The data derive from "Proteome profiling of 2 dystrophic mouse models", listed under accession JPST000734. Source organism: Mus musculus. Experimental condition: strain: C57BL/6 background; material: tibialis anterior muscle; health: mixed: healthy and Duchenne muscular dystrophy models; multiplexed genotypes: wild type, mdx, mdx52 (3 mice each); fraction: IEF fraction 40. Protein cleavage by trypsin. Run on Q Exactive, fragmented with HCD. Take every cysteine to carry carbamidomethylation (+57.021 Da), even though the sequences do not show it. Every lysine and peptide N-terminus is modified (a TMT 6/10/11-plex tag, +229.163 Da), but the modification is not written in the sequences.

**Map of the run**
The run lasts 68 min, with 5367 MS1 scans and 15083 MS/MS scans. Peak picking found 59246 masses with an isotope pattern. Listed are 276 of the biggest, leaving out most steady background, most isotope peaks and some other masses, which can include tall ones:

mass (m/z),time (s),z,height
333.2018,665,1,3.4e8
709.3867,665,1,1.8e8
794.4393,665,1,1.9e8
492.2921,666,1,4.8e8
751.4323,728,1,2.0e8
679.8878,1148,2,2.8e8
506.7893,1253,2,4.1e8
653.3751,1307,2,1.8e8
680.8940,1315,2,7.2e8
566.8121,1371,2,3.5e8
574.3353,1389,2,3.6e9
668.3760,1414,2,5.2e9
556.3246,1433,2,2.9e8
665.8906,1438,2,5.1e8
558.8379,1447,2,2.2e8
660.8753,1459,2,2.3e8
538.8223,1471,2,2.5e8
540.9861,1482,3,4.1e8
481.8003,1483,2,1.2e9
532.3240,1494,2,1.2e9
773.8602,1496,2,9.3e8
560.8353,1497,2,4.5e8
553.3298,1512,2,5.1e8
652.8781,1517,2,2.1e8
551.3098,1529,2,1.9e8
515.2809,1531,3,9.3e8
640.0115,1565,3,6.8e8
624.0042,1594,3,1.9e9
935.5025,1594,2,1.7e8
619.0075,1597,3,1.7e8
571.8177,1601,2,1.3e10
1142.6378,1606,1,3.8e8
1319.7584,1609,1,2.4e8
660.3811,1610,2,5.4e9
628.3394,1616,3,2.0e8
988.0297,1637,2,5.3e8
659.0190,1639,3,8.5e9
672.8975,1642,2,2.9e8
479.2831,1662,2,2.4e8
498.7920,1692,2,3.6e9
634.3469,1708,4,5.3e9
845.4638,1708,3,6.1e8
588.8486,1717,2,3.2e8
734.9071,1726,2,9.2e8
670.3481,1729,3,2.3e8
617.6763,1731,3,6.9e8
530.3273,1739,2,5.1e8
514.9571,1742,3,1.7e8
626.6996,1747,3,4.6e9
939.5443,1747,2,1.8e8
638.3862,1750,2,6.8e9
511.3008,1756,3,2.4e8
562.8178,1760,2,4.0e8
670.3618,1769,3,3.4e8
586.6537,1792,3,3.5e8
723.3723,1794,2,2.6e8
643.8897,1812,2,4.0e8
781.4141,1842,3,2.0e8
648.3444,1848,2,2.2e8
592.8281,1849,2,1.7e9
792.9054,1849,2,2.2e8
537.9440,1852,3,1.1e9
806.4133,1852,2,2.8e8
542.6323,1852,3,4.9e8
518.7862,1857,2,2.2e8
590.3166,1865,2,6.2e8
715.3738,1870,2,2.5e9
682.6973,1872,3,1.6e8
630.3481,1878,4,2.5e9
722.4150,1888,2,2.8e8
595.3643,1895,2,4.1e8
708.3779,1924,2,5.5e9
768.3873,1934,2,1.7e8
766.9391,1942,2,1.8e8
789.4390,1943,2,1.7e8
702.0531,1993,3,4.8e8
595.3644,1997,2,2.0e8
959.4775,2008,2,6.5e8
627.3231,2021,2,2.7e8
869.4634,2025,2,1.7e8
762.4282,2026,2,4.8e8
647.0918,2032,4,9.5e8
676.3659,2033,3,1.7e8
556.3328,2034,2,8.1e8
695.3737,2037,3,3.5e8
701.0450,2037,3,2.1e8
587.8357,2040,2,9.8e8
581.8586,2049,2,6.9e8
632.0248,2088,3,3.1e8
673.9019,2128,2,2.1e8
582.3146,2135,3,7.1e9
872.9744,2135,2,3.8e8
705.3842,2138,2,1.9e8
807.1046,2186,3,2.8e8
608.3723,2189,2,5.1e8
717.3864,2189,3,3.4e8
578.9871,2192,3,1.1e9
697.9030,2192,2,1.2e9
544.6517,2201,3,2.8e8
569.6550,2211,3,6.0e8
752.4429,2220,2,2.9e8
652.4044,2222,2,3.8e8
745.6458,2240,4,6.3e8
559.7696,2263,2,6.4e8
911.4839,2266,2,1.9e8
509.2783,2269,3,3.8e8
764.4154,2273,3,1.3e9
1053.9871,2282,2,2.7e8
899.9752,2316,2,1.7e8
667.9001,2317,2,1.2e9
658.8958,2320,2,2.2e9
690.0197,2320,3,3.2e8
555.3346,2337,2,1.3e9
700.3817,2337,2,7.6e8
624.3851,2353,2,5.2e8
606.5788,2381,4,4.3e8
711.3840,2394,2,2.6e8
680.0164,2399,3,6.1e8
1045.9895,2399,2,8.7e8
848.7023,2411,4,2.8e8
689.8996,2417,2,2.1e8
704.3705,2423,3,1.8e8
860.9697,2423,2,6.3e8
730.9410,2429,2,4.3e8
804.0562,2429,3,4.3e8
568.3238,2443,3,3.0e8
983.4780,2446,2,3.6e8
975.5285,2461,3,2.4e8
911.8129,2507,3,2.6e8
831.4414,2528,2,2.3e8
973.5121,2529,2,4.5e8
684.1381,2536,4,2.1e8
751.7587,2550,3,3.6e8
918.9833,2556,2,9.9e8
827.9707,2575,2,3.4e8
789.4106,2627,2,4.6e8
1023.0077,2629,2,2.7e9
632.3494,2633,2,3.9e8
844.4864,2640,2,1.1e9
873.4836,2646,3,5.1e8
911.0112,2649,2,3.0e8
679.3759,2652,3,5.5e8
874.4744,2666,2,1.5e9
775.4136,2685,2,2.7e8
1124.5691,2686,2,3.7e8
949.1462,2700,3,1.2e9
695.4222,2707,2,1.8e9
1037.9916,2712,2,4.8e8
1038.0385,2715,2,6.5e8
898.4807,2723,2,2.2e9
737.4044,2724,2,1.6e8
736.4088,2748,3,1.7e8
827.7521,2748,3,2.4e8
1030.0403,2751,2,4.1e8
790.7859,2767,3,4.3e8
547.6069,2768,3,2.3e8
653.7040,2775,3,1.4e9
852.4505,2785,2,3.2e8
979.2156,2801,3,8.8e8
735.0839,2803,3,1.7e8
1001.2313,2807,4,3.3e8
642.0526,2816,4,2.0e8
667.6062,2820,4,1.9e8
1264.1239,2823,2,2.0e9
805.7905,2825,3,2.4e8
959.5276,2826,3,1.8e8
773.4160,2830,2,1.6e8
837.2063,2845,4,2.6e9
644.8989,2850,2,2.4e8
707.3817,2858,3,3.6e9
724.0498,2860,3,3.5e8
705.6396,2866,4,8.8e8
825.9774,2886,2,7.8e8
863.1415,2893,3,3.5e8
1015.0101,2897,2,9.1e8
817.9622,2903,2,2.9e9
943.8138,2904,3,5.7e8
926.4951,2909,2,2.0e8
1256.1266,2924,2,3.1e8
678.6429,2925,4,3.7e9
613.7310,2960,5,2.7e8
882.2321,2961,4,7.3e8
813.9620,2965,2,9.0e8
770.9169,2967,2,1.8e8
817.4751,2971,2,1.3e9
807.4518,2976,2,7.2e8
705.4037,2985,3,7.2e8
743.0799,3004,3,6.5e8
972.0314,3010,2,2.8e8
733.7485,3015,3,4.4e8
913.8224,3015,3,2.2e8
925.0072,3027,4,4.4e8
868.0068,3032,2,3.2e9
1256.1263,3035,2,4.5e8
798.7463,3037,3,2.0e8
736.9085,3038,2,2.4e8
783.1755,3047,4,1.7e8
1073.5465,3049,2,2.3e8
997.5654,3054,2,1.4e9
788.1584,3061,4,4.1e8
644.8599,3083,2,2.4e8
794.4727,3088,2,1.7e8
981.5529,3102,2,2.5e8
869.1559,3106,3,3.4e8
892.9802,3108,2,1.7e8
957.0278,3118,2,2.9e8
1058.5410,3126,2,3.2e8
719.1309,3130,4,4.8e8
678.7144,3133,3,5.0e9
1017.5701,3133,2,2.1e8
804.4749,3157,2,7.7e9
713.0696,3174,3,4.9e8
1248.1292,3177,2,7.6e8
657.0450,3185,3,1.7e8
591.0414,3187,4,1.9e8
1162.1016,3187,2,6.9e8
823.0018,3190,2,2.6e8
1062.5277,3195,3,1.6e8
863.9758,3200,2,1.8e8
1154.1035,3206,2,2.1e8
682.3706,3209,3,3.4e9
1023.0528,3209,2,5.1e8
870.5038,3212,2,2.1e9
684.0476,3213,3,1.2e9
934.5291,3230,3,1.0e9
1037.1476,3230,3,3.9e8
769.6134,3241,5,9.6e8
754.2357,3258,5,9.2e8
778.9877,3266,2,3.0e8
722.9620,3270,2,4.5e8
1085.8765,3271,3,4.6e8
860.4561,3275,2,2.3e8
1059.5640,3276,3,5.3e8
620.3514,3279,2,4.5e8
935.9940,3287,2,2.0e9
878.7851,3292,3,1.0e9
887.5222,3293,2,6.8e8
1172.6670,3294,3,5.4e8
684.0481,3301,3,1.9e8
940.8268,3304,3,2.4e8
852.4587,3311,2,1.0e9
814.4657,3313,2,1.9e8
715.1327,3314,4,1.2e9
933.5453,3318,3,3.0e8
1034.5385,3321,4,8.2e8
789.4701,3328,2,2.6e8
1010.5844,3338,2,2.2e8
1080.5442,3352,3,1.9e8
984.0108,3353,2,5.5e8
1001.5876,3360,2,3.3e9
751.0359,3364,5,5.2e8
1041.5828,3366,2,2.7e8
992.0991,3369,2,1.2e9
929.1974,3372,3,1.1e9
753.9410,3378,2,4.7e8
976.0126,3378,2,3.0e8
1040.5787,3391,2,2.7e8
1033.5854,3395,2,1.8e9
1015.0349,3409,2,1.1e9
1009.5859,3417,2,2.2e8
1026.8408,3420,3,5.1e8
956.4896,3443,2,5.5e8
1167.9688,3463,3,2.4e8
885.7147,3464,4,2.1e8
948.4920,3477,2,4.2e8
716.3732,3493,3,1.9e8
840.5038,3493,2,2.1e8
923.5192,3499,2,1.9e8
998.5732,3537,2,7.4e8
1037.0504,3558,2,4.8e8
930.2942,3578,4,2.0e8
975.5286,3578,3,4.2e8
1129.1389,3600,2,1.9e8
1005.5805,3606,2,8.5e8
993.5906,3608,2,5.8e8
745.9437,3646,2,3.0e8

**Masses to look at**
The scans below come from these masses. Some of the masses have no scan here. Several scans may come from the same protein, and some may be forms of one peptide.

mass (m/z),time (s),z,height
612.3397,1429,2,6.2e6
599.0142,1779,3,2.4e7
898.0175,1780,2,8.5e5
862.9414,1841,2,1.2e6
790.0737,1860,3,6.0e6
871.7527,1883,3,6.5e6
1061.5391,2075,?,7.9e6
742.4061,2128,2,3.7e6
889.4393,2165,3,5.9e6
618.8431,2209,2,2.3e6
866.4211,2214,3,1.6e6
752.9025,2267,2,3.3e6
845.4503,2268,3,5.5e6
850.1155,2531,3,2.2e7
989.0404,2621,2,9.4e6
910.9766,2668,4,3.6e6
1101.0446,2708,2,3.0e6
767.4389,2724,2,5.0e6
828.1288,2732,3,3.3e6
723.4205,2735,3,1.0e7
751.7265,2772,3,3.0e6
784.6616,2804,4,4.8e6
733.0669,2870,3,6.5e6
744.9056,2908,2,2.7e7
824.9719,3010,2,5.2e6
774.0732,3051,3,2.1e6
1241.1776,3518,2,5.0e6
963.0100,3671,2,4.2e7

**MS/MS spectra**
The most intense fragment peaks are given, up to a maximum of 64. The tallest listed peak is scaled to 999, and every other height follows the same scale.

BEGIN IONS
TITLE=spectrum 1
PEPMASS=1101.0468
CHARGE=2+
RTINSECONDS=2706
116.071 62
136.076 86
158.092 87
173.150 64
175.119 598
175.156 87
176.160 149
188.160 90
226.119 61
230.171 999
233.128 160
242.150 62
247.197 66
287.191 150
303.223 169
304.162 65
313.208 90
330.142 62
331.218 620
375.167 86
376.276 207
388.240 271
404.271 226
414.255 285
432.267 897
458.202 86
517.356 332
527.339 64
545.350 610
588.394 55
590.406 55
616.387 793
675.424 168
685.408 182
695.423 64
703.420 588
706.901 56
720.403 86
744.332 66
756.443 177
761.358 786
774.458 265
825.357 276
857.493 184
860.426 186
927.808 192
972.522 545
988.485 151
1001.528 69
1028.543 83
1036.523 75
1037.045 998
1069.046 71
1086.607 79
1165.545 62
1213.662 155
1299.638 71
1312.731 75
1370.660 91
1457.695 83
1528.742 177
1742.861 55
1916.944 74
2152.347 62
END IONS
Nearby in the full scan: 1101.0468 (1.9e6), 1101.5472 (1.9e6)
Putative peptide: TTLASAM(+15.99)DIQVPYNM(+15.99)ER (0.99)
Peak annotations: y1+ 175.119, y2+ 304.162, y6+ 825.357, b1+ 331.218, b2+ 432.267, b3+ 545.350, b4+ 616.387, b5+ 703.420, b6+ 774.458, b8+ 1036.523, y1-NH3+ 158.092, y6-CH4SO+ 761.358, y7-CH4SO+ 860.426, y8-CH4SO+ 988.485, b2-H2O+ 414.255, b3-H2O+ 527.339, b5-H2O+ 685.408, b6-H2O+ 756.443, b7-CH4SO+ 857.493, b8-CH4SO+ 972.522, b10-CH4SO+ 1213.662, b11-CH4SO+ 1312.731, a1+ 303.223, a2+ 404.271, a3+ 517.356, a4+ 588.394, a5+ 675.424, precursor-CH4SO++ 1069.046, int. IQ 242.150, int. PYN 375.167, immonium Y 136.076, cleaved tag 230.171

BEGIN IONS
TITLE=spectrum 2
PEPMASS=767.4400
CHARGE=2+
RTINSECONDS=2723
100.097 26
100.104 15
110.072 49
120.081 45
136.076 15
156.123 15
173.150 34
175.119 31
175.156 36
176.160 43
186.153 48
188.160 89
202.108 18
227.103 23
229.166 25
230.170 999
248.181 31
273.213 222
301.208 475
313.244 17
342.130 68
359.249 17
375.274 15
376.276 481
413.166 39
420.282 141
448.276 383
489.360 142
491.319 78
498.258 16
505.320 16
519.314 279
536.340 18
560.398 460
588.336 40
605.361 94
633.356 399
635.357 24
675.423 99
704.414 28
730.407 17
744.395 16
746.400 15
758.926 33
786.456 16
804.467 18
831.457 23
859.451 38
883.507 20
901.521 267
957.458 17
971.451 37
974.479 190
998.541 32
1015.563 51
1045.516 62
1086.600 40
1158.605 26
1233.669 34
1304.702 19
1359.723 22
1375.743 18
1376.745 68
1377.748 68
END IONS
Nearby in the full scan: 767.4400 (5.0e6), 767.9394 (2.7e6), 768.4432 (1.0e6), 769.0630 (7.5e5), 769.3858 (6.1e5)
Putative peptide: AFANPEDALK (0.99)
Peak annotations: y1+ 376.276, y2+ 489.360, y3+ 560.398, y4+ 675.423, y5+ 804.467, y6+ 901.521, y7+ 1015.563, y8+ 1086.600, y9+ 1233.669, b1+ 301.208, b2+ 448.276, b3+ 519.314, b4+ 633.356, b5+ 730.407, b6+ 859.451, b7+ 974.479, b8+ 1045.516, b9+ 1158.605, y1-NH3+ 359.249, y5-H2O+ 786.456, y6-H2O+ 883.507, y7-NH3+ 998.541, b7-NH3+ 957.458, a1+ 273.213, a2+ 420.282, a3+ 491.319, a4+ 605.361, a6+ 831.457, precursor-NH3++ 758.926, int. PE 227.103, int. PED 342.130, int. PEDA 413.166, immonium F 120.081, cleaved tag 230.170

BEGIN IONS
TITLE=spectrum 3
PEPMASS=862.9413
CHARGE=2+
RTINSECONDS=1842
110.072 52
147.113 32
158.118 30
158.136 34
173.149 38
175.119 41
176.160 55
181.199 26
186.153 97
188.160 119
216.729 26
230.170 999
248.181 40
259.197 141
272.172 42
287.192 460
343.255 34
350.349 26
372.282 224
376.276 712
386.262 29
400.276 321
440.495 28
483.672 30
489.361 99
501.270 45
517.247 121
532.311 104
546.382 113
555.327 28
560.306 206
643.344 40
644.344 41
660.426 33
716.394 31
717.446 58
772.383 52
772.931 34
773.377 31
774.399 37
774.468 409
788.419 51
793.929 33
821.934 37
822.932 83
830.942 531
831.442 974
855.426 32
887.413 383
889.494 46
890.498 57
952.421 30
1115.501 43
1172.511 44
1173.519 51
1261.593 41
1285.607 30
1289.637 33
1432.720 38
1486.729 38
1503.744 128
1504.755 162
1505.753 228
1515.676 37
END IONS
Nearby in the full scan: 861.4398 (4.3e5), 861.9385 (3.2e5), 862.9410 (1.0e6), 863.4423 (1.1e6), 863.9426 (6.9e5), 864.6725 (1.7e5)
Putative peptide: GICM(+15.99)EDGGNGIK (0.99)
Peak annotations: y1+ 376.276, y2+ 489.361, y3+ 546.382, y4+ 660.426, y5+ 717.446, y6+ 774.468, y7+ 889.494, b1+ 287.192, b2+ 400.276, b3+ 560.306, b4-CH4SO+ 643.344, b5-CH4SO+ 772.383, b6-CH4SO+ 887.413, b9-CH4SO+ 1115.501, b11-CH4SO+ 1285.607, a1+ 259.197, a2+ 372.282, a3+ 532.311, precursor-CH4SO++ 830.942, cleaved tag 230.170, precursor-CH4SO++ isotope 831.442

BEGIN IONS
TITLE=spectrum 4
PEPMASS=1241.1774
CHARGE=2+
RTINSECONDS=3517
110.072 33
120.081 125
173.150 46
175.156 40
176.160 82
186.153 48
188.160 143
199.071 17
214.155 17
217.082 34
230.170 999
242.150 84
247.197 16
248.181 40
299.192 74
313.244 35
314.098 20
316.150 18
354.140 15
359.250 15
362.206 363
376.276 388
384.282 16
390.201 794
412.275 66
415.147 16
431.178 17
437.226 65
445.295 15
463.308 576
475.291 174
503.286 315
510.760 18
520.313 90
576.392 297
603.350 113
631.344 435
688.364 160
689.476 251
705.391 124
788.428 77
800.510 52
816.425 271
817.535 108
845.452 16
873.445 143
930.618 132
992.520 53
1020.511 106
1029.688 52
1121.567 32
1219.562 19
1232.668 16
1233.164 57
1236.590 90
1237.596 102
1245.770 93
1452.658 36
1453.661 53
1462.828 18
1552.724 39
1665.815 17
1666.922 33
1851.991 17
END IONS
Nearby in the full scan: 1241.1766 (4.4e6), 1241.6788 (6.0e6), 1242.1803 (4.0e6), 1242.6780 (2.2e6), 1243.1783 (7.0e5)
Putative peptide: CLQGQGFTDSEVLQLLSK (0.99)
Peak annotations: y1+ 376.276, y2+ 463.308, y3+ 576.392, y4+ 689.476, y5+ 817.535, y6+ 930.618, y7+ 1029.688, y9+ 1245.770, b1+ 390.201, b2+ 503.286, b3+ 631.344, b4+ 688.364, b5+ 816.425, b6+ 873.445, b7+ 1020.511, b8+ 1121.567, b9+ 1236.590, b11+ 1452.658, y1-NH3+ 359.250, y2-H2O+ 445.295, y5-NH3+ 800.510, b9-NH3+ 1219.562, a1+ 362.206, a2+ 475.291, a3+ 603.350, a5+ 788.428, a6+ 845.452, a7+ 992.520, precursor-NH3++ 1232.668, int. TD-H2O 199.071, int. LQ-CO 214.155, int. TD 217.082, int. LQ 242.150, int. SEV 316.150, int. DSEV 431.178, immonium F 120.081, cleaved tag 230.170, b9+ isotope 1237.596, b11+ isotope 1453.661

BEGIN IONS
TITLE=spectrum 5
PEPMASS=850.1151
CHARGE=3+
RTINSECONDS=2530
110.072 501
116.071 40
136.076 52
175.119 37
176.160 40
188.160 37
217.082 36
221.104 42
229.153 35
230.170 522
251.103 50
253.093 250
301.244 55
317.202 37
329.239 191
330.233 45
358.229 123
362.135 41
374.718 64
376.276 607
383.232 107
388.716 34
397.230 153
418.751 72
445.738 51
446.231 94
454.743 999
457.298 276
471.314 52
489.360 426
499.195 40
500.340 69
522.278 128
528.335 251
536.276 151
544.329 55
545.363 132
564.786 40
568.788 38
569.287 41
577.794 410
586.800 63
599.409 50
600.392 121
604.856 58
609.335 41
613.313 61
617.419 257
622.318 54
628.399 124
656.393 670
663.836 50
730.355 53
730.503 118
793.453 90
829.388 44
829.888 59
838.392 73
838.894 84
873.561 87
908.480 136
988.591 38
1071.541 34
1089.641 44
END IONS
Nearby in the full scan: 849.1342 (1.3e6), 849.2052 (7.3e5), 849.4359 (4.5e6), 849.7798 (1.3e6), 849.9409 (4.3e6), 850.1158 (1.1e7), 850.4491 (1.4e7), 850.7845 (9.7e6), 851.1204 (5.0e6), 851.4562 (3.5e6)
Putative peptide: VQAQHDYTATDTDE(+14.02)LQLK (0.90)
Peak annotations: y1+ 376.276, y2+ 489.360, y3+ 617.419, y4+ 730.503, y5+ 873.561, y6+ 988.591, y7+ 1089.641, b1+ 329.239, b2+ 457.298, b3+ 528.335, b4+ 656.393, b5+ 793.453, b5++ 397.230, b6+ 908.480, b6++ 454.743, b7+ 1071.541, b7++ 536.276, b8++ 586.800, b9++ 622.318, b11++ 730.355, b13++ 838.392, y3-H2O+ 599.409, y3-NH3+ 600.392, b5-NH3++ 388.716, b6-H2O++ 445.738, b6-NH3++ 446.231, b8-H2O++ 577.794, b9-H2O++ 613.313, b10-H2O++ 663.836, b13-H2O++ 829.388, a1+ 301.244, a3+ 500.340, a4+ 628.399, int. TD 217.082, int. HD 253.093, immonium H 110.072, immonium Y 136.076, cleaved tag 230.170, b13-H2O++ isotope 829.888, b13++ isotope 838.894

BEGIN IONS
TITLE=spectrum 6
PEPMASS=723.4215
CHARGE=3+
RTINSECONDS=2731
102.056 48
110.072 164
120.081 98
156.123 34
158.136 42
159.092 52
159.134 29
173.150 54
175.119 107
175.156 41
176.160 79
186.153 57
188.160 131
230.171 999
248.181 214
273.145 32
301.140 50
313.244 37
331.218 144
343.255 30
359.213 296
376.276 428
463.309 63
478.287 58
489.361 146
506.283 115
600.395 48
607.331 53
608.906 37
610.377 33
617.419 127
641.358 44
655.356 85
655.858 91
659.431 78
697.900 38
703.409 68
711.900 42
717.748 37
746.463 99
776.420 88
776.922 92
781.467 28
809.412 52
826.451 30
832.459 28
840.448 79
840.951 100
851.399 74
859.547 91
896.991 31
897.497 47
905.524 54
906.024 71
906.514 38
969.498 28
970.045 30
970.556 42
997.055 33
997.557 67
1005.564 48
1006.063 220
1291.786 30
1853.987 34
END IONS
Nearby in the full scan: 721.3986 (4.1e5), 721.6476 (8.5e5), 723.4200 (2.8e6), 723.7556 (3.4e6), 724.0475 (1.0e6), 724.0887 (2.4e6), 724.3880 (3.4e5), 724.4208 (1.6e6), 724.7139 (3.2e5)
Putative peptide: EFTDETKLEQLK (0.99)
Peak annotations: y1+ 376.276, y2+ 489.361, y3+ 617.419, y4+ 746.463, y5+ 859.547, y6++ 608.906, y7++ 659.431, y9++ 781.467, y11++ 905.524, b1+ 359.213, b2+ 506.283, b3+ 607.331, b5+ 851.399, b7++ 655.356, b8++ 711.900, b9++ 776.420, b10++ 840.448, b11++ 896.991, y3-NH3+ 600.395, a1+ 331.218, a2+ 478.287, precursor-NH3+++ 717.748, immonium E 102.056, immonium F 120.081, cleaved tag 230.171, b7++ isotope 655.858, b9++ isotope 776.922, b10++ isotope 840.951, b11++ isotope 897.497, y11++ isotope 906.024

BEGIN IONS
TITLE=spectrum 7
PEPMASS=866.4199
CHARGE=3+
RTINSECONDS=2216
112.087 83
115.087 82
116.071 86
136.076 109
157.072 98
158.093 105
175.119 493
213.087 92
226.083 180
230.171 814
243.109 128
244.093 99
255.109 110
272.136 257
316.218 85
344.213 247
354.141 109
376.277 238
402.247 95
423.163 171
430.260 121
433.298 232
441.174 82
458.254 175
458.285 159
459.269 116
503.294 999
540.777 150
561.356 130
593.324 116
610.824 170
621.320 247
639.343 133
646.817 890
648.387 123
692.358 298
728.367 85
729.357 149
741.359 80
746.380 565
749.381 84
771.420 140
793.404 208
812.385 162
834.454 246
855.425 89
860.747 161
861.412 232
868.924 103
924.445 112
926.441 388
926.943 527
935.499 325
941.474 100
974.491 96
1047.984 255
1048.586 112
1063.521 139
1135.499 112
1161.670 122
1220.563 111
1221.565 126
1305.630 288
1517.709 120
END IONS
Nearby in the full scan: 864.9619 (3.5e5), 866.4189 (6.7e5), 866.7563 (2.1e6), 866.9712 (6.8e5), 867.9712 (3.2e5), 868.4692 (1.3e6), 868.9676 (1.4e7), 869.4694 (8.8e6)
Putative peptide: NNYATMRPDSTE(+14.02)IDQDTINR (0.85)
Peak annotations: y1+ 175.119, y3+ 402.247, y4+ 503.294, y6+ 746.380, y7+ 861.412, y8+ 974.491, y11+ 1305.630, y13+ 1517.709, b1+ 344.213, b2+ 458.254, b3+ 621.320, b4+ 692.358, b5+ 793.404, b6+ 924.445, b7++ 540.777, b9++ 646.817, b12++ 812.385, b13++ 868.924, b14++ 926.441, b16++ 1047.984, y1-NH3+ 158.093, y2-NH3+ 272.136, y6-H2O+ 728.367, y6-NH3+ 729.357, b7-NH3+ 1063.521, a1+ 316.218, a2+ 430.260, a3+ 593.324, precursor-NH3+++ 860.747, int. PD 213.087, int. DQ 244.093, immonium R-NH3 112.087, immonium Y 136.076, cleaved tag 230.171, b14++ isotope 926.943

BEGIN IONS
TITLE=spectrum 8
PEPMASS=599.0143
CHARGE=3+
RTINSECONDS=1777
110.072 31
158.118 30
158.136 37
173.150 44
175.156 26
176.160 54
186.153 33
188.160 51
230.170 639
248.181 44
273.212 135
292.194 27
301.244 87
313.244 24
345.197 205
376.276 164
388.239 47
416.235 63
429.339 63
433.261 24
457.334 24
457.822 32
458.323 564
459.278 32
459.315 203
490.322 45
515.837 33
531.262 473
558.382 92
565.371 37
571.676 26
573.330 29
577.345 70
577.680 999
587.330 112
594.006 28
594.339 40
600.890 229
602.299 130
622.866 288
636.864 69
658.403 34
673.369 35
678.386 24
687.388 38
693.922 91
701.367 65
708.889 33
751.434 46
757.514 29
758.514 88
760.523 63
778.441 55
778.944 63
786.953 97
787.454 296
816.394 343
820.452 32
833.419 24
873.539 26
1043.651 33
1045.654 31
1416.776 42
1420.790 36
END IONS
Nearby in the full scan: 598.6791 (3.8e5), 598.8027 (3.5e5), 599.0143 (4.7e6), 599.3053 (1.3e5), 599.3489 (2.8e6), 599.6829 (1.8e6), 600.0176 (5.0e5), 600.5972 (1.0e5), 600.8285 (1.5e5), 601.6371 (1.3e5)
Putative peptide: DADAVDKVM(+15.99)K (0.99)
Peak annotations: y1+ 376.276, y4++ 490.322, b1+ 345.197, b2+ 416.235, b3+ 531.262, b4+ 602.299, b5+ 701.367, b6+ 816.394, b7++ 587.330, b8++ 636.864, y2-CH4SO+ 459.315, y3-CH4SO+ 558.382, y4-CH4SO++ 458.323, a2+ 388.239, a5+ 673.369, precursor-CH4SO+++ 577.680, cleaved tag 230.170

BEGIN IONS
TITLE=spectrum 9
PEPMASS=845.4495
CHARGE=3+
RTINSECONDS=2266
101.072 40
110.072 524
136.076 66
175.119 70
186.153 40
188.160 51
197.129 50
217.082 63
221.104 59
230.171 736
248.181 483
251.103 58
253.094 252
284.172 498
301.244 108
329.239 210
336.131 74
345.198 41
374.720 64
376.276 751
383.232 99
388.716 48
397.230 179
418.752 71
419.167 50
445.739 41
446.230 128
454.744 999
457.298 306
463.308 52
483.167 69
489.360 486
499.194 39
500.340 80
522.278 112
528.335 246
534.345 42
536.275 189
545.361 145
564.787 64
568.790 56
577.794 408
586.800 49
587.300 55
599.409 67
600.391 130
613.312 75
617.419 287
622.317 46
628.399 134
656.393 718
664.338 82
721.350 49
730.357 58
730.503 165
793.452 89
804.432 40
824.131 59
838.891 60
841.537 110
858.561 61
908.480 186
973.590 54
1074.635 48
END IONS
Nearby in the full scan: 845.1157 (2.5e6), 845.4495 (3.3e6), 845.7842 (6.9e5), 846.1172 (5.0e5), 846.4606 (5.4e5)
Against scan 5, this peptide measures about 14.00 Da lighter. The peaks in common include that scan's b7++, b8++, b9++, b11++, y1+, y2+, y3+ and y4+.
Putative peptide: VQAQHDYTATDTDELQLK (0.90)
Peak annotations: y1+ 376.276, y2+ 489.360, y3+ 617.419, y4+ 730.503, b1+ 329.239, b2+ 457.298, b3+ 528.335, b4+ 656.393, b5+ 793.452, b5++ 397.230, b6+ 908.480, b6++ 454.744, b7++ 536.275, b8++ 586.800, b9++ 622.317, b11++ 730.357, y3-H2O+ 599.409, y3-NH3+ 600.391, y5-H2O+ 841.537, b5-NH3++ 388.716, b6-H2O++ 445.739, b6-NH3++ 446.230, b8-H2O++ 577.794, b9-H2O++ 613.312, b11-H2O++ 721.350, a1+ 301.244, a3+ 500.340, a4+ 628.399, int. TD 217.082, int. HD 253.094, immonium Q 101.072, immonium H 110.072, immonium Y 136.076, cleaved tag 230.171, b8++ isotope 587.300

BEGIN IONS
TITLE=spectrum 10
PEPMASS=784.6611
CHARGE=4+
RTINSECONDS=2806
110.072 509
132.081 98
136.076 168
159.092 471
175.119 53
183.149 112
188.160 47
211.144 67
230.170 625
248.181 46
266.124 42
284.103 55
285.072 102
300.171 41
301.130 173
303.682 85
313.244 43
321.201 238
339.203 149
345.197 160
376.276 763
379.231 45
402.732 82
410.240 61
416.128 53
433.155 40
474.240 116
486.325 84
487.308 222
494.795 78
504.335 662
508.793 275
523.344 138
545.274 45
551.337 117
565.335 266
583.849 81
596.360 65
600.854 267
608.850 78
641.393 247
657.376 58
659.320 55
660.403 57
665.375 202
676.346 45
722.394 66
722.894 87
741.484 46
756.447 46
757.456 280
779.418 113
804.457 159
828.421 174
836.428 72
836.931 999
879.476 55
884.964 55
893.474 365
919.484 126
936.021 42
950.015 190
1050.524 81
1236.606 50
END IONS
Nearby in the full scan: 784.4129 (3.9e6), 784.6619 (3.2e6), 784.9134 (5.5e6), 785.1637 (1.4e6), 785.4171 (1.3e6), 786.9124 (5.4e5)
Putative peptide: DEANKIAENNDLLWMDYHQK at M+1 (0.99)
Peak annotations: y1+ 376.276, y2+ 504.335, y3+ 641.393, y3++ 321.201, y4+ 804.457, y4++ 402.732, y5+ 919.484, y6+ 1050.524, y7+ 1236.606, b1+ 345.197, b2+ 474.240, b3+ 545.274, b4+ 659.320, b5++ 508.793, b6++ 565.335, b7++ 600.854, b8++ 665.375, b9++ 722.394, b10++ 779.418, b11++ 836.931, b12++ 893.474, b13++ 950.015, y2-H2O+ 486.325, y2-NH3+ 487.308, b11-NH3++ 828.421, b12-NH3++ 884.964, int. HQ 266.124, int. LW 300.171, int. YH 301.130, int. WMD 433.155, immonium H 110.072, immonium Y 136.076, immonium W 159.092, cleaved tag 230.170, b9++ isotope 722.894

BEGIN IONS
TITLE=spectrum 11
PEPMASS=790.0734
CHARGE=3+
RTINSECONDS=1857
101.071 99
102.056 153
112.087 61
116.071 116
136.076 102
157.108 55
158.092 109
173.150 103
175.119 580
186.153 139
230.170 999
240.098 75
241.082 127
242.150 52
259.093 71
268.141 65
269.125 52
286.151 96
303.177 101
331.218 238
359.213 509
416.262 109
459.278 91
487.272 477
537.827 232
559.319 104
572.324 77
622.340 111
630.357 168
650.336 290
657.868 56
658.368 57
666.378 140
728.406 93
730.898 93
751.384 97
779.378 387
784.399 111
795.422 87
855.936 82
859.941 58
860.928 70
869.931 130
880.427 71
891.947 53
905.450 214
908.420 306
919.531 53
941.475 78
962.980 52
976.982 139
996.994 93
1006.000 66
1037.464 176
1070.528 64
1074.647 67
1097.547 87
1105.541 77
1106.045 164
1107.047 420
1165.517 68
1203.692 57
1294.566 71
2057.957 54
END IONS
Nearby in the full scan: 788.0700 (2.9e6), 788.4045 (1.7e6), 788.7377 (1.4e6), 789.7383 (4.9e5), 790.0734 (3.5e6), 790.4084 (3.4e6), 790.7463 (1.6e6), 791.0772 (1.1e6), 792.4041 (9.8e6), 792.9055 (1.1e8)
Putative peptide: EQYEEEQESKAE(+14.02)LQR (0.90)
Peak annotations: y1+ 175.119, y2+ 303.177, y3+ 416.262, y4+ 559.319, y5+ 630.357, y7+ 1074.647, y7++ 537.827, y8+ 1203.692, y9++ 666.378, y10++ 730.898, y11++ 795.422, y12++ 859.941, y13++ 941.475, b1+ 359.213, b2+ 487.272, b3+ 650.336, b4+ 779.378, b5+ 908.420, b6+ 1037.464, b7+ 1165.517, b8+ 1294.566, b10++ 869.931, b11++ 905.450, b12++ 976.982, b14++ 1097.547, y1-H2O+ 157.108, y1-NH3+ 158.092, y2-NH3+ 286.151, y9-NH3++ 657.868, y14-NH3++ 996.994, b10-H2O++ 860.928, a1+ 331.218, a2+ 459.278, a3+ 622.340, a4+ 751.384, a5+ 880.427, precursor-NH3+++ 784.399, int. EE-H2O 241.082, int. LQ 242.150, int. EE 259.093, immonium Q 101.071, immonium E 102.056, immonium R-NH3 112.087, immonium Y 136.076, cleaved tag 230.170, y9-NH3++ isotope 658.368

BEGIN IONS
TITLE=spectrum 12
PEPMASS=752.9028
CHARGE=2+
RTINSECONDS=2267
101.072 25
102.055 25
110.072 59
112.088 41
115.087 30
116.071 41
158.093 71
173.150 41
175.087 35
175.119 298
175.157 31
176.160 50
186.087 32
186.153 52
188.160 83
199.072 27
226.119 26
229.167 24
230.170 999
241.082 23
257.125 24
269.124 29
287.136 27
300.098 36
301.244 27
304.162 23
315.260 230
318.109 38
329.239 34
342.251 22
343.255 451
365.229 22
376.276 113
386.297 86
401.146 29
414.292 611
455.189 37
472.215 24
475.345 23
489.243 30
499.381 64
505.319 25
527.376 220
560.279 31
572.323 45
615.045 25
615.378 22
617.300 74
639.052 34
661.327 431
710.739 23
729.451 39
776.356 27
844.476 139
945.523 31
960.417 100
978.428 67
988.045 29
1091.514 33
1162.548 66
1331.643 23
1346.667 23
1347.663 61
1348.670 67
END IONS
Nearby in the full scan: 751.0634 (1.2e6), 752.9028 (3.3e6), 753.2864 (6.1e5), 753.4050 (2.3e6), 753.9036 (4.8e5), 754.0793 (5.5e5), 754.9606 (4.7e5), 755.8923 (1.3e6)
Putative peptide: LAIW(+15.99)DTAGQER (0.90)
Peak annotations: y1+ 175.119, y2+ 304.162, y4+ 489.243, y5+ 560.279, y6+ 661.327, y7+ 776.356, y8+ 978.428, y9+ 1091.514, y10+ 1162.548, b1+ 343.255, b2+ 414.292, b3+ 527.376, b4+ 729.451, b5+ 844.476, b6+ 945.523, y1-NH3+ 158.093, y2-NH3+ 287.136, y4-NH3+ 472.215, y8-H2O+ 960.417, a1+ 315.260, a2+ 386.297, a3+ 499.381, int. GQ 186.087, int. AGQ 257.125, int. W(+15.99)D 318.109, immonium Q 101.072, immonium E 102.055, immonium R-NH3 112.088, cleaved tag 230.170

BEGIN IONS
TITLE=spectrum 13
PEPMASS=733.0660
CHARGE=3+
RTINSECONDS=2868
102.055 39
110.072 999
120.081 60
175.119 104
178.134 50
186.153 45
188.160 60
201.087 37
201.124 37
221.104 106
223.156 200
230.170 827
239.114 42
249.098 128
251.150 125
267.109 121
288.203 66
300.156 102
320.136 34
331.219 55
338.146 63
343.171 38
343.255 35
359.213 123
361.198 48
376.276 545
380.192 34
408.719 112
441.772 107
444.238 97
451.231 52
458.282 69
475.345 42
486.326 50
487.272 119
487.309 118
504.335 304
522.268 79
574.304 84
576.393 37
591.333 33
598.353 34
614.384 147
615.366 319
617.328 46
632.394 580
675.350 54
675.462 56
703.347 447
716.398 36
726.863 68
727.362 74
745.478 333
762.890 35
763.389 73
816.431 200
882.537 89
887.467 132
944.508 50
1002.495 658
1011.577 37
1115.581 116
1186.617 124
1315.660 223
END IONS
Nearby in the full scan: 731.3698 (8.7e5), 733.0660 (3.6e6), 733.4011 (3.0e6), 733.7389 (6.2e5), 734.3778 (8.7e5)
Putative peptide: EQSELADLAEHIQQK (0.99)
Peak annotations: y1+ 376.276, y2+ 504.335, y3+ 632.394, y4+ 745.478, y5+ 882.537, y5++ 441.772, y6+ 1011.577, y8++ 598.353, b1+ 359.213, b2+ 487.272, b3+ 574.304, b4+ 703.347, b5+ 816.431, b6+ 887.467, b7+ 1002.495, b8+ 1115.581, b9+ 1186.617, b10+ 1315.660, b11++ 726.863, y2-H2O+ 486.326, y2-NH3+ 487.309, y3-H2O+ 614.384, y3-NH3+ 615.366, a1+ 331.219, a4+ 675.350, int. AE 201.087, int. HI-CO 223.156, int. EH-CO 239.114, int. EH-H2O 249.098, int. HI 251.150, int. EH 267.109, int. LAD 300.156, int. AEH-H2O 320.136, int. AEH 338.146, int. EHI 380.192, int. LAEH 451.231, immonium E 102.055, immonium H 110.072, cleaved tag 230.170, b11++ isotope 727.362

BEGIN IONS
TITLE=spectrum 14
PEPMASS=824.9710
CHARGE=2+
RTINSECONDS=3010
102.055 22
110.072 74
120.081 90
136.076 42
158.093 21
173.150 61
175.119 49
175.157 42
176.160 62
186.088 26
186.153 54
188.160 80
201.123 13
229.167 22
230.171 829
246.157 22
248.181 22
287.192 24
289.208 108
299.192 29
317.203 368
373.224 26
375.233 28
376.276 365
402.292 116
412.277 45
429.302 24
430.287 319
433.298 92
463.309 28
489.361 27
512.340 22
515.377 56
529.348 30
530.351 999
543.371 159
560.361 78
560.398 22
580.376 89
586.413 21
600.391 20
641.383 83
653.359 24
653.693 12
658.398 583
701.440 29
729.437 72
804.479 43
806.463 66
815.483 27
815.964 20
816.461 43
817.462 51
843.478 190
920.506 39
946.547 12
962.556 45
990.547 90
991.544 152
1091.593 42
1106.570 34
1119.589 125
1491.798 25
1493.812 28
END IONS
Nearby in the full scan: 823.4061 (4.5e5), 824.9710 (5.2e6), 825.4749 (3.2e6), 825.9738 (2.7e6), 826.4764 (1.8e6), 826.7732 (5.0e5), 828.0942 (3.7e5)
Putative peptide: SLLDANFEPGK (0.99)
Peak annotations: y1+ 376.276, y2+ 433.298, y3+ 530.351, y5+ 806.463, y6+ 920.506, y7+ 991.544, y8+ 1106.570, b1+ 317.203, b2+ 430.287, b3+ 543.371, b4+ 658.398, b5+ 729.437, b6+ 843.478, b7+ 990.547, b8+ 1119.589, y3-H2O+ 512.340, y4-H2O+ 641.383, b2-H2O+ 412.277, a1+ 289.208, a2+ 402.292, a3+ 515.377, a5+ 701.440, a6+ 815.483, a7+ 962.556, a8+ 1091.593, precursor-H2O++ 815.964, precursor-NH3++ 816.461, int. AN-CO 158.093, int. AN 186.088, immonium E 102.055, immonium F 120.081, cleaved tag 230.171

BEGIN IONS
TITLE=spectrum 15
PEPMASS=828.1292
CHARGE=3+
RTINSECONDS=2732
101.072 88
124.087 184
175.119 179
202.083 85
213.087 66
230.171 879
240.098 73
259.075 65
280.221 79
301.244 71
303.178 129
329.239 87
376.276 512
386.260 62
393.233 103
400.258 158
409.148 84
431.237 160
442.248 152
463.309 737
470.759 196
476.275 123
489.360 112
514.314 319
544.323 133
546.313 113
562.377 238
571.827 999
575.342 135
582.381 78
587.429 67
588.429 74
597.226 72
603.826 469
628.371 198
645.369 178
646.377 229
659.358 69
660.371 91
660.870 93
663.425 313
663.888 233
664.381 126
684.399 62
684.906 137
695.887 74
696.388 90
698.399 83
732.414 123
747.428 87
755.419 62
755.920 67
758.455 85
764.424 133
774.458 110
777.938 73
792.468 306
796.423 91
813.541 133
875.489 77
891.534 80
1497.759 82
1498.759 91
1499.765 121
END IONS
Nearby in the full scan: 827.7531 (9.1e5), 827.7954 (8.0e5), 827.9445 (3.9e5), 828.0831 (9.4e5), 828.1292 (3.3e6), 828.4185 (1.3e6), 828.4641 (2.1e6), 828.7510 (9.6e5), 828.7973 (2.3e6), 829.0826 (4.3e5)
Putative peptide: KM(+15.99)EIDDLASNVETVSK (0.99)
Peak annotations: y1+ 376.276, y2+ 463.309, y3+ 562.377, y4+ 663.425, y5+ 792.468, y6+ 891.534, y11++ 696.388, b1+ 587.429, b5++ 546.313, b6++ 603.826, b7++ 660.371, b8++ 695.887, b10++ 796.423, y5-H2O+ 774.458, cleaved tag 230.171, b7++ isotope 660.870

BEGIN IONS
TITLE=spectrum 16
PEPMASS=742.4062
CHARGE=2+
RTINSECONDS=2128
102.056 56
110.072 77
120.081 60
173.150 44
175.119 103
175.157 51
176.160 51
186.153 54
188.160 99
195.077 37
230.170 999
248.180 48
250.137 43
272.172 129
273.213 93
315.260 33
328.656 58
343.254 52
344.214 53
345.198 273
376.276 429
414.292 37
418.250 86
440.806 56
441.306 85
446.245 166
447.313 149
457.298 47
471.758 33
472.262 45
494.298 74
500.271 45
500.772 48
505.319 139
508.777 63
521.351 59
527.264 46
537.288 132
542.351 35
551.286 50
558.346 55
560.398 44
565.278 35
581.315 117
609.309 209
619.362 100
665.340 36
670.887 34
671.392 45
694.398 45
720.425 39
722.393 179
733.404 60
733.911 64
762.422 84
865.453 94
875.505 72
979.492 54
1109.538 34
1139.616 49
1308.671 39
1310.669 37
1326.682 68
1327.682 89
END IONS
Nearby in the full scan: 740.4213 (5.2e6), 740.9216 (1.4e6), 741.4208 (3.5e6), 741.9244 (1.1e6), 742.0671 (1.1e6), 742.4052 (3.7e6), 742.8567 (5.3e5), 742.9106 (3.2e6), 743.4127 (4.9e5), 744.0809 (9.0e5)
Putative peptide: DTYLE(+14.02)NEK (0.90)
Peak annotations: y1+ 376.276, y2+ 505.319, y3+ 619.362, y4+ 762.422, y5+ 875.505, y7+ 1139.616, b1+ 345.198, b2+ 446.245, b3+ 609.309, b4+ 722.393, b5+ 865.453, b6+ 979.492, a2+ 418.250, a3+ 581.315, a4+ 694.398, precursor-H2O++ 733.404, immonium E 102.056, cleaved tag 230.170, precursor-H2O++ isotope 733.911

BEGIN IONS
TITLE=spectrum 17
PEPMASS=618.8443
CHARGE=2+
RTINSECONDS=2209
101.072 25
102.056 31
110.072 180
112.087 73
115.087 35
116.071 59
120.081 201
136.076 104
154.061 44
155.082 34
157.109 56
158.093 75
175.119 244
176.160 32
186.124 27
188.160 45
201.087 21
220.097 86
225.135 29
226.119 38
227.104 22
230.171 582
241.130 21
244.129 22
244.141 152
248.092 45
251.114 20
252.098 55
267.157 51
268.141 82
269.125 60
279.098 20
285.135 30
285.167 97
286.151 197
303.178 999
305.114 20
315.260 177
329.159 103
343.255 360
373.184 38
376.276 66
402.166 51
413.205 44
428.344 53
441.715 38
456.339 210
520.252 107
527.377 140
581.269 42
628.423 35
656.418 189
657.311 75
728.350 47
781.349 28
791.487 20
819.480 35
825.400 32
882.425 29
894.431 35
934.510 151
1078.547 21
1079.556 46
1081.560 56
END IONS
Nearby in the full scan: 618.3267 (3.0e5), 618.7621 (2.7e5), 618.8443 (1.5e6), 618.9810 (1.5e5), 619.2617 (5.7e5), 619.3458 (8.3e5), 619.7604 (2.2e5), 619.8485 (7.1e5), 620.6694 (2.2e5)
Putative peptide: LIAEYDQR (0.99)
Peak annotations: y1+ 175.119, y2+ 303.178, y4+ 581.269, y6+ 781.349, y7+ 894.431, b1+ 343.255, b2+ 456.339, b3+ 527.377, b4+ 656.418, b5+ 819.480, b6+ 934.510, y1-H2O+ 157.109, y1-NH3+ 158.093, y2-H2O+ 285.167, y2-NH3+ 286.151, a1+ 315.260, a2+ 428.344, a4+ 628.423, a5+ 791.487, int. AE 201.087, int. YD 279.098, immonium Q 101.072, immonium E 102.056, immonium R-NH3 112.087, immonium Y 136.076, cleaved tag 230.171

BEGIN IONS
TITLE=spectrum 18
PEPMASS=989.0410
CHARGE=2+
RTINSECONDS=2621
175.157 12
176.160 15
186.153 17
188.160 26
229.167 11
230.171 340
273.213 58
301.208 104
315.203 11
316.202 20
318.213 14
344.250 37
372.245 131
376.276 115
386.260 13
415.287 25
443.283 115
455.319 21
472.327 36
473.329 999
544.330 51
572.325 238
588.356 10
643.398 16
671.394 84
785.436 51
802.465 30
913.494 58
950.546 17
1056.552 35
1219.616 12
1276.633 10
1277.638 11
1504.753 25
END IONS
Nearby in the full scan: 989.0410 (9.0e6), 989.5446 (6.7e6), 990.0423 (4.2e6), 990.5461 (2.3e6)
Putative peptide: AAAEVNQE(+14.02)YGLDPK (0.90)
Peak annotations: y1+ 376.276, y2+ 473.329, y3+ 588.356, b1+ 301.208, b2+ 372.245, b3+ 443.283, b4+ 572.325, b5+ 671.394, b6+ 785.436, b7+ 913.494, b8+ 1056.552, b9+ 1219.616, b10+ 1276.633, b12+ 1504.753, y2-H2O+ 455.319, a1+ 273.213, a2+ 344.250, a3+ 415.287, a4+ 544.330, a5+ 643.398, cleaved tag 230.171, b10+ isotope 1277.638

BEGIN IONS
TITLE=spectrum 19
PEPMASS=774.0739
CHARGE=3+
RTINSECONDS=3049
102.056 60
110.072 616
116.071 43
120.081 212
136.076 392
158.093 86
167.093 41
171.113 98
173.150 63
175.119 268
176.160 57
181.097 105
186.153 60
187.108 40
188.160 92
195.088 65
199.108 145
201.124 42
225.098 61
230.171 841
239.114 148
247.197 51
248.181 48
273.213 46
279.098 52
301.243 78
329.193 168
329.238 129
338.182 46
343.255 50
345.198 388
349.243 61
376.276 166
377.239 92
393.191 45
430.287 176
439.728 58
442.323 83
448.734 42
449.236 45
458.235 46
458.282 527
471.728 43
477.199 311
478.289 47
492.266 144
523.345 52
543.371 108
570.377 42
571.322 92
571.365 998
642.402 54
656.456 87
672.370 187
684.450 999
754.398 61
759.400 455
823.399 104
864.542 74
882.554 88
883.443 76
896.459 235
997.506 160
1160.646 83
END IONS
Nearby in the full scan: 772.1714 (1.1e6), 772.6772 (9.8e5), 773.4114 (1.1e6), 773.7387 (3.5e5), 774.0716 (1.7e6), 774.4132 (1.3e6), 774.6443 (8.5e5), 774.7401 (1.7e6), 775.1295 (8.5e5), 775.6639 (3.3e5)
Putative peptide: DIILPTYDVTHSTLEAM(+15.99)R (0.99)
Peak annotations: y1+ 175.119, y3+ 393.191, y7+ 823.399, b1+ 345.198, b2+ 458.282, b3+ 571.365, b4+ 684.450, b6+ 882.554, b8+ 1160.646, y1-NH3+ 158.093, y3-CH4SO+ 329.193, y4-CH4SO+ 458.235, y5-CH4SO+ 571.322, y6-CH4SO+ 672.370, y7-CH4SO+ 759.400, y8-CH4SO+ 896.459, y8-H2O++ 471.728, y9-CH4SO+ 997.506, b6-H2O+ 864.542, a2+ 430.287, a3+ 543.371, a4+ 656.456, int. PT-CO 171.113, int. PT-H2O 181.097, int. PT 199.108, int. VT 201.124, int. HS 225.098, int. TH 239.114, int. YD 279.098, int. VTH 338.182, int. PTYD 477.199, immonium E 102.056, immonium H 110.072, immonium Y 136.076, cleaved tag 230.171

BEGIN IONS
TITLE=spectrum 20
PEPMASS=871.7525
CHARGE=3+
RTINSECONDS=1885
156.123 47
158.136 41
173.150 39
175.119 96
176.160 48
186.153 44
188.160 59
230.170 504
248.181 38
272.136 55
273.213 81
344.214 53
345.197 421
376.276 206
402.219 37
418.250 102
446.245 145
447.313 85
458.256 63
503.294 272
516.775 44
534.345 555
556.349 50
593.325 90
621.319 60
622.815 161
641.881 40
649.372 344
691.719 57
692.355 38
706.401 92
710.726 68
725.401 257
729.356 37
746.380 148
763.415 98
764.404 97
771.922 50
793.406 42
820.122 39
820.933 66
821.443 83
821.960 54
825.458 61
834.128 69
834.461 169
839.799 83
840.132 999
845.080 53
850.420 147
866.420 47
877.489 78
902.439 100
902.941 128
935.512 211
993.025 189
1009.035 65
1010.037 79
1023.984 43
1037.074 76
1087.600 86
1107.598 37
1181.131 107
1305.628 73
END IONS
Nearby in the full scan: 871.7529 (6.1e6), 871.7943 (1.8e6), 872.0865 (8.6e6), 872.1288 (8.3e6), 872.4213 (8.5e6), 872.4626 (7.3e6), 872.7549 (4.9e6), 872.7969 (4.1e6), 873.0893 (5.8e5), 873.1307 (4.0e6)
Putative peptide: NNYATM(+15.99)RPDSTE(+14.02)IDQDTINR (0.30); or NNYATM(+15.99)RPDSTEID(+14.02)QDTINR (0.05)
Peak annotations under the best match: y1+ 175.119, y4+ 503.294, y6+ 746.380, y11+ 1305.628, b1+ 344.214, b2+ 458.256, b3+ 621.319, b4+ 692.355, b5+ 793.406, y2-NH3+ 272.136, y6-NH3+ 729.356, a3+ 593.325, precursor-CH4SO+++ 850.420, cleaved tag 230.170

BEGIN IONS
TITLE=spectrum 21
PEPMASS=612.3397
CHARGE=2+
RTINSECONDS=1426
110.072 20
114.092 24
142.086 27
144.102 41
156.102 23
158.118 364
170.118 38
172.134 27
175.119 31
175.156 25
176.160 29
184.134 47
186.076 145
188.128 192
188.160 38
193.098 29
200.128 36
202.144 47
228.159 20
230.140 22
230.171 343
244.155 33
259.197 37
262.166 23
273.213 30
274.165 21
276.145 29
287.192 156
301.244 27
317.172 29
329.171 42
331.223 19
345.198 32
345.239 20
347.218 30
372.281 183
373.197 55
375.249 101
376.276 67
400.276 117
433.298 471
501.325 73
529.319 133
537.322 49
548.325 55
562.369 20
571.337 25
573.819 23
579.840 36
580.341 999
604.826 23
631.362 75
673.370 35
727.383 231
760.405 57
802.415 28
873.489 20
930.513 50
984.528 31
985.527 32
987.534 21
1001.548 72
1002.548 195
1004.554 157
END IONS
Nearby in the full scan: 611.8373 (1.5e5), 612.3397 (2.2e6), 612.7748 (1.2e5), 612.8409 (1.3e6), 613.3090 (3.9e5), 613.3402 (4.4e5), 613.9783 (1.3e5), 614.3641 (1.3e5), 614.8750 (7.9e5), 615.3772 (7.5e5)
Putative peptide: GIEM(+15.99)DGK (0.98)
Peak annotations: y1+ 376.276, y2+ 433.298, y3+ 548.325, b1+ 287.192, b2+ 400.276, b3+ 529.319, y4-CH4SO+ 631.362, y5-CH4SO+ 760.405, y6-CH4SO+ 873.489, b5-CH4SO+ 727.383, a1+ 259.197, a2+ 372.281, a3+ 501.325, precursor-CH4SO++ 580.341, cleaved tag 230.171

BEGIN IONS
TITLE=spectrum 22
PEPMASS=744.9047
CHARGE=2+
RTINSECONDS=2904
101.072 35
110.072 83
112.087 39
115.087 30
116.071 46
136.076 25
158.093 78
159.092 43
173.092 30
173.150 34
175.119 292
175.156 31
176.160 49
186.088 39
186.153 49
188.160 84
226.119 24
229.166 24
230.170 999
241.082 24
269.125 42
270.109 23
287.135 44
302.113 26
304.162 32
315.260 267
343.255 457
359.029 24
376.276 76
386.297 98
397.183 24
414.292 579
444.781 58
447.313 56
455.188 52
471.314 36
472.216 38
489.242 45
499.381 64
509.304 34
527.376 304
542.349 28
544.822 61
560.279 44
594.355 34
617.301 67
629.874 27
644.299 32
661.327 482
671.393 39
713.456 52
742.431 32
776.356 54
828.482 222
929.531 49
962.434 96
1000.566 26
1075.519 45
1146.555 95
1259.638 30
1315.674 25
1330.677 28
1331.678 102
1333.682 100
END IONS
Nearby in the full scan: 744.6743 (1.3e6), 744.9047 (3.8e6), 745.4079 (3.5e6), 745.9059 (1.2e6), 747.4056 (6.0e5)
Compared with scan 12, the neutral mass is about 16.00 Da lighter. Shared peaks include scan 12's b2+, b3+, y1+, y2+, y4+, y5+, y6+ and y7+. Moved by the same mass: scan 12's b4+ to 713.456, b5+ to 828.482, b6+ to 929.531, y8+ to 962.434, y9+ to 1075.519.
Putative peptide: LAIWDTAGQER (0.99)
Peak annotations: y1+ 175.119, y2+ 304.162, y4+ 489.242, y5+ 560.279, y6+ 661.327, y7+ 776.356, y8+ 962.434, y9+ 1075.519, y10+ 1146.555, b1+ 343.255, b2+ 414.292, b3+ 527.376, b4+ 713.456, b5+ 828.482, b6+ 929.531, b7+ 1000.566, y1-NH3+ 158.093, y2-NH3+ 287.135, y4-NH3+ 472.216, y6-NH3+ 644.299, a1+ 315.260, a2+ 386.297, a3+ 499.381, int. TA 173.092, int. GQ 186.088, int. WD 302.113, immonium Q 101.072, immonium R-NH3 112.087, immonium W 159.092, cleaved tag 230.170

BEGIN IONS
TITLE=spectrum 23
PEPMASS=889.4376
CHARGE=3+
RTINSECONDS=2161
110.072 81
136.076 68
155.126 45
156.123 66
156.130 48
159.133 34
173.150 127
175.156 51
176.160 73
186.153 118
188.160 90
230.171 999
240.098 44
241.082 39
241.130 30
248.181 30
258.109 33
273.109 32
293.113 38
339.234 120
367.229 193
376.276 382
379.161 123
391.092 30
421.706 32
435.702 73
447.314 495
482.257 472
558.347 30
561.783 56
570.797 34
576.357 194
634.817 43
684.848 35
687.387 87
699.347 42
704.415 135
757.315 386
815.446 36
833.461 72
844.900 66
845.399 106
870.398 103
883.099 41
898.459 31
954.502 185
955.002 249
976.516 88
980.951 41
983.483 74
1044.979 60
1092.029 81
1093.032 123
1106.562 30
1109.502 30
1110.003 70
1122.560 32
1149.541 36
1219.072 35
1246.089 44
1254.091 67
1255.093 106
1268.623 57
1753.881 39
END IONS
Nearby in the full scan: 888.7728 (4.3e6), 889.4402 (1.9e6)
Putative peptide: HDCDLLREQYEEEQESK (0.90)
Peak annotations: y1+ 376.276, b1+ 367.229, b2+ 482.257, b4+ 757.315, b4++ 379.161, b5+ 870.398, b5++ 435.702, b6+ 983.483, b8+ 1268.623, b8++ 634.817, b11++ 844.900, b7-NH3+ 1122.560, b7-NH3++ 561.783, a1+ 339.234, int. DCD 391.092, immonium H 110.072, immonium Y 136.076, cleaved tag 230.171, b11++ isotope 845.399

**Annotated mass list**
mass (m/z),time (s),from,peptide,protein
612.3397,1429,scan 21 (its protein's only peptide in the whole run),GIEM(+15.99)DGK,Slc8a3 (rests on one peptide)
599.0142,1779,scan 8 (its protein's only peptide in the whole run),DADAVDKVM(+15.99)K,S100a1 (rests on one peptide)
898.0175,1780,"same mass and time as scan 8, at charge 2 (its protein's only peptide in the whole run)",DADAVDKVM(+15.99)K,S100a1 (rests on one peptide)
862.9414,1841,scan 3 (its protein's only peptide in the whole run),GICM(+15.99)EDGGNGIK,Jak1 (rests on one peptide)
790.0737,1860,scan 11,EQYEEEQESKAE(+14.02)LQR,Myh2
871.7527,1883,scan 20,NNYATM(+15.99)RPDSTE(+14.02)IDQDTINR (only a guess),"Col6a2, if the peptide is right"
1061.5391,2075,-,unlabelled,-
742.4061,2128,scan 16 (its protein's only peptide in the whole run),DTYLE(+14.02)NEK,Rpn1 (rests on one peptide)
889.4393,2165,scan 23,HDCDLLREQYEEEQESK,Myh2
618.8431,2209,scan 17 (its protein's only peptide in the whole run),LIAEYDQR,Ell (rests on one peptide)
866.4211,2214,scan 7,NNYATMRPDSTE(+14.02)IDQDTINR,Col6a2
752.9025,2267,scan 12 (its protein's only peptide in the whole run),LAIW(+15.99)DTAGQER,Rab21 (or a close relative) (rests on one peptide)
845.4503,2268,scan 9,VQAQHDYTATDTDELQLK,Bin1
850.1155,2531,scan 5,VQAQHDYTATDTDE(+14.02)LQLK,Bin1
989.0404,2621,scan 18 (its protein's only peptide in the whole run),AAAEVNQE(+14.02)YGLDPK,Fh (rests on one peptide)
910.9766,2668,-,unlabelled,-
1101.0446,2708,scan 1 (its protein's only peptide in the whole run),TTLASAM(+15.99)DIQVPYNM(+15.99)ER,Thnsl2 (rests on one peptide)
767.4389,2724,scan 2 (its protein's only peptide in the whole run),AFANPEDALK,Ptges (rests on one peptide)
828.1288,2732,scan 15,KM(+15.99)EIDDLASNVETVSK,Myh2
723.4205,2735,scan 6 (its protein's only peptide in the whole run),EFTDETKLEQLK,Fhip1a (rests on one peptide)
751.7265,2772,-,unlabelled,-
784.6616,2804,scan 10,DEANKIAENNDLLWMDYHQK at M+1,Bin1
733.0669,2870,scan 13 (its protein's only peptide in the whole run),EQSELADLAEHIQQK,Cog3 (rests on one peptide)
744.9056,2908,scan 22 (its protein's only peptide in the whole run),LAIWDTAGQER,Rab21 (or a close relative) (rests on one peptide)
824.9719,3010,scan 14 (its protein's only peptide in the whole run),SLLDANFEPGK,Usp47 (rests on one peptide)
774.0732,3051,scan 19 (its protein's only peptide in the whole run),DIILPTYDVTHSTLEAM(+15.99)R,Poglut3 (rests on one peptide)
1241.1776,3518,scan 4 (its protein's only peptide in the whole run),CLQGQGFTDSEVLQLLSK,Mterf2 (rests on one peptide)
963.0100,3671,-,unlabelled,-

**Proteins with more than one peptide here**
- Scans 5, 9 and 10: 2 peptides of Myc box-dependent-interacting protein 1 (Bin1, O08539). These scans cover residues 98-117 and 520-537 of its 588 residues.
- Scans 11, 15 and 23: 3 peptides of Myosin-2 (Myh2, G3UW82). These scans cover residues 1232-1247 and 1345-1366 of its 1942 residues.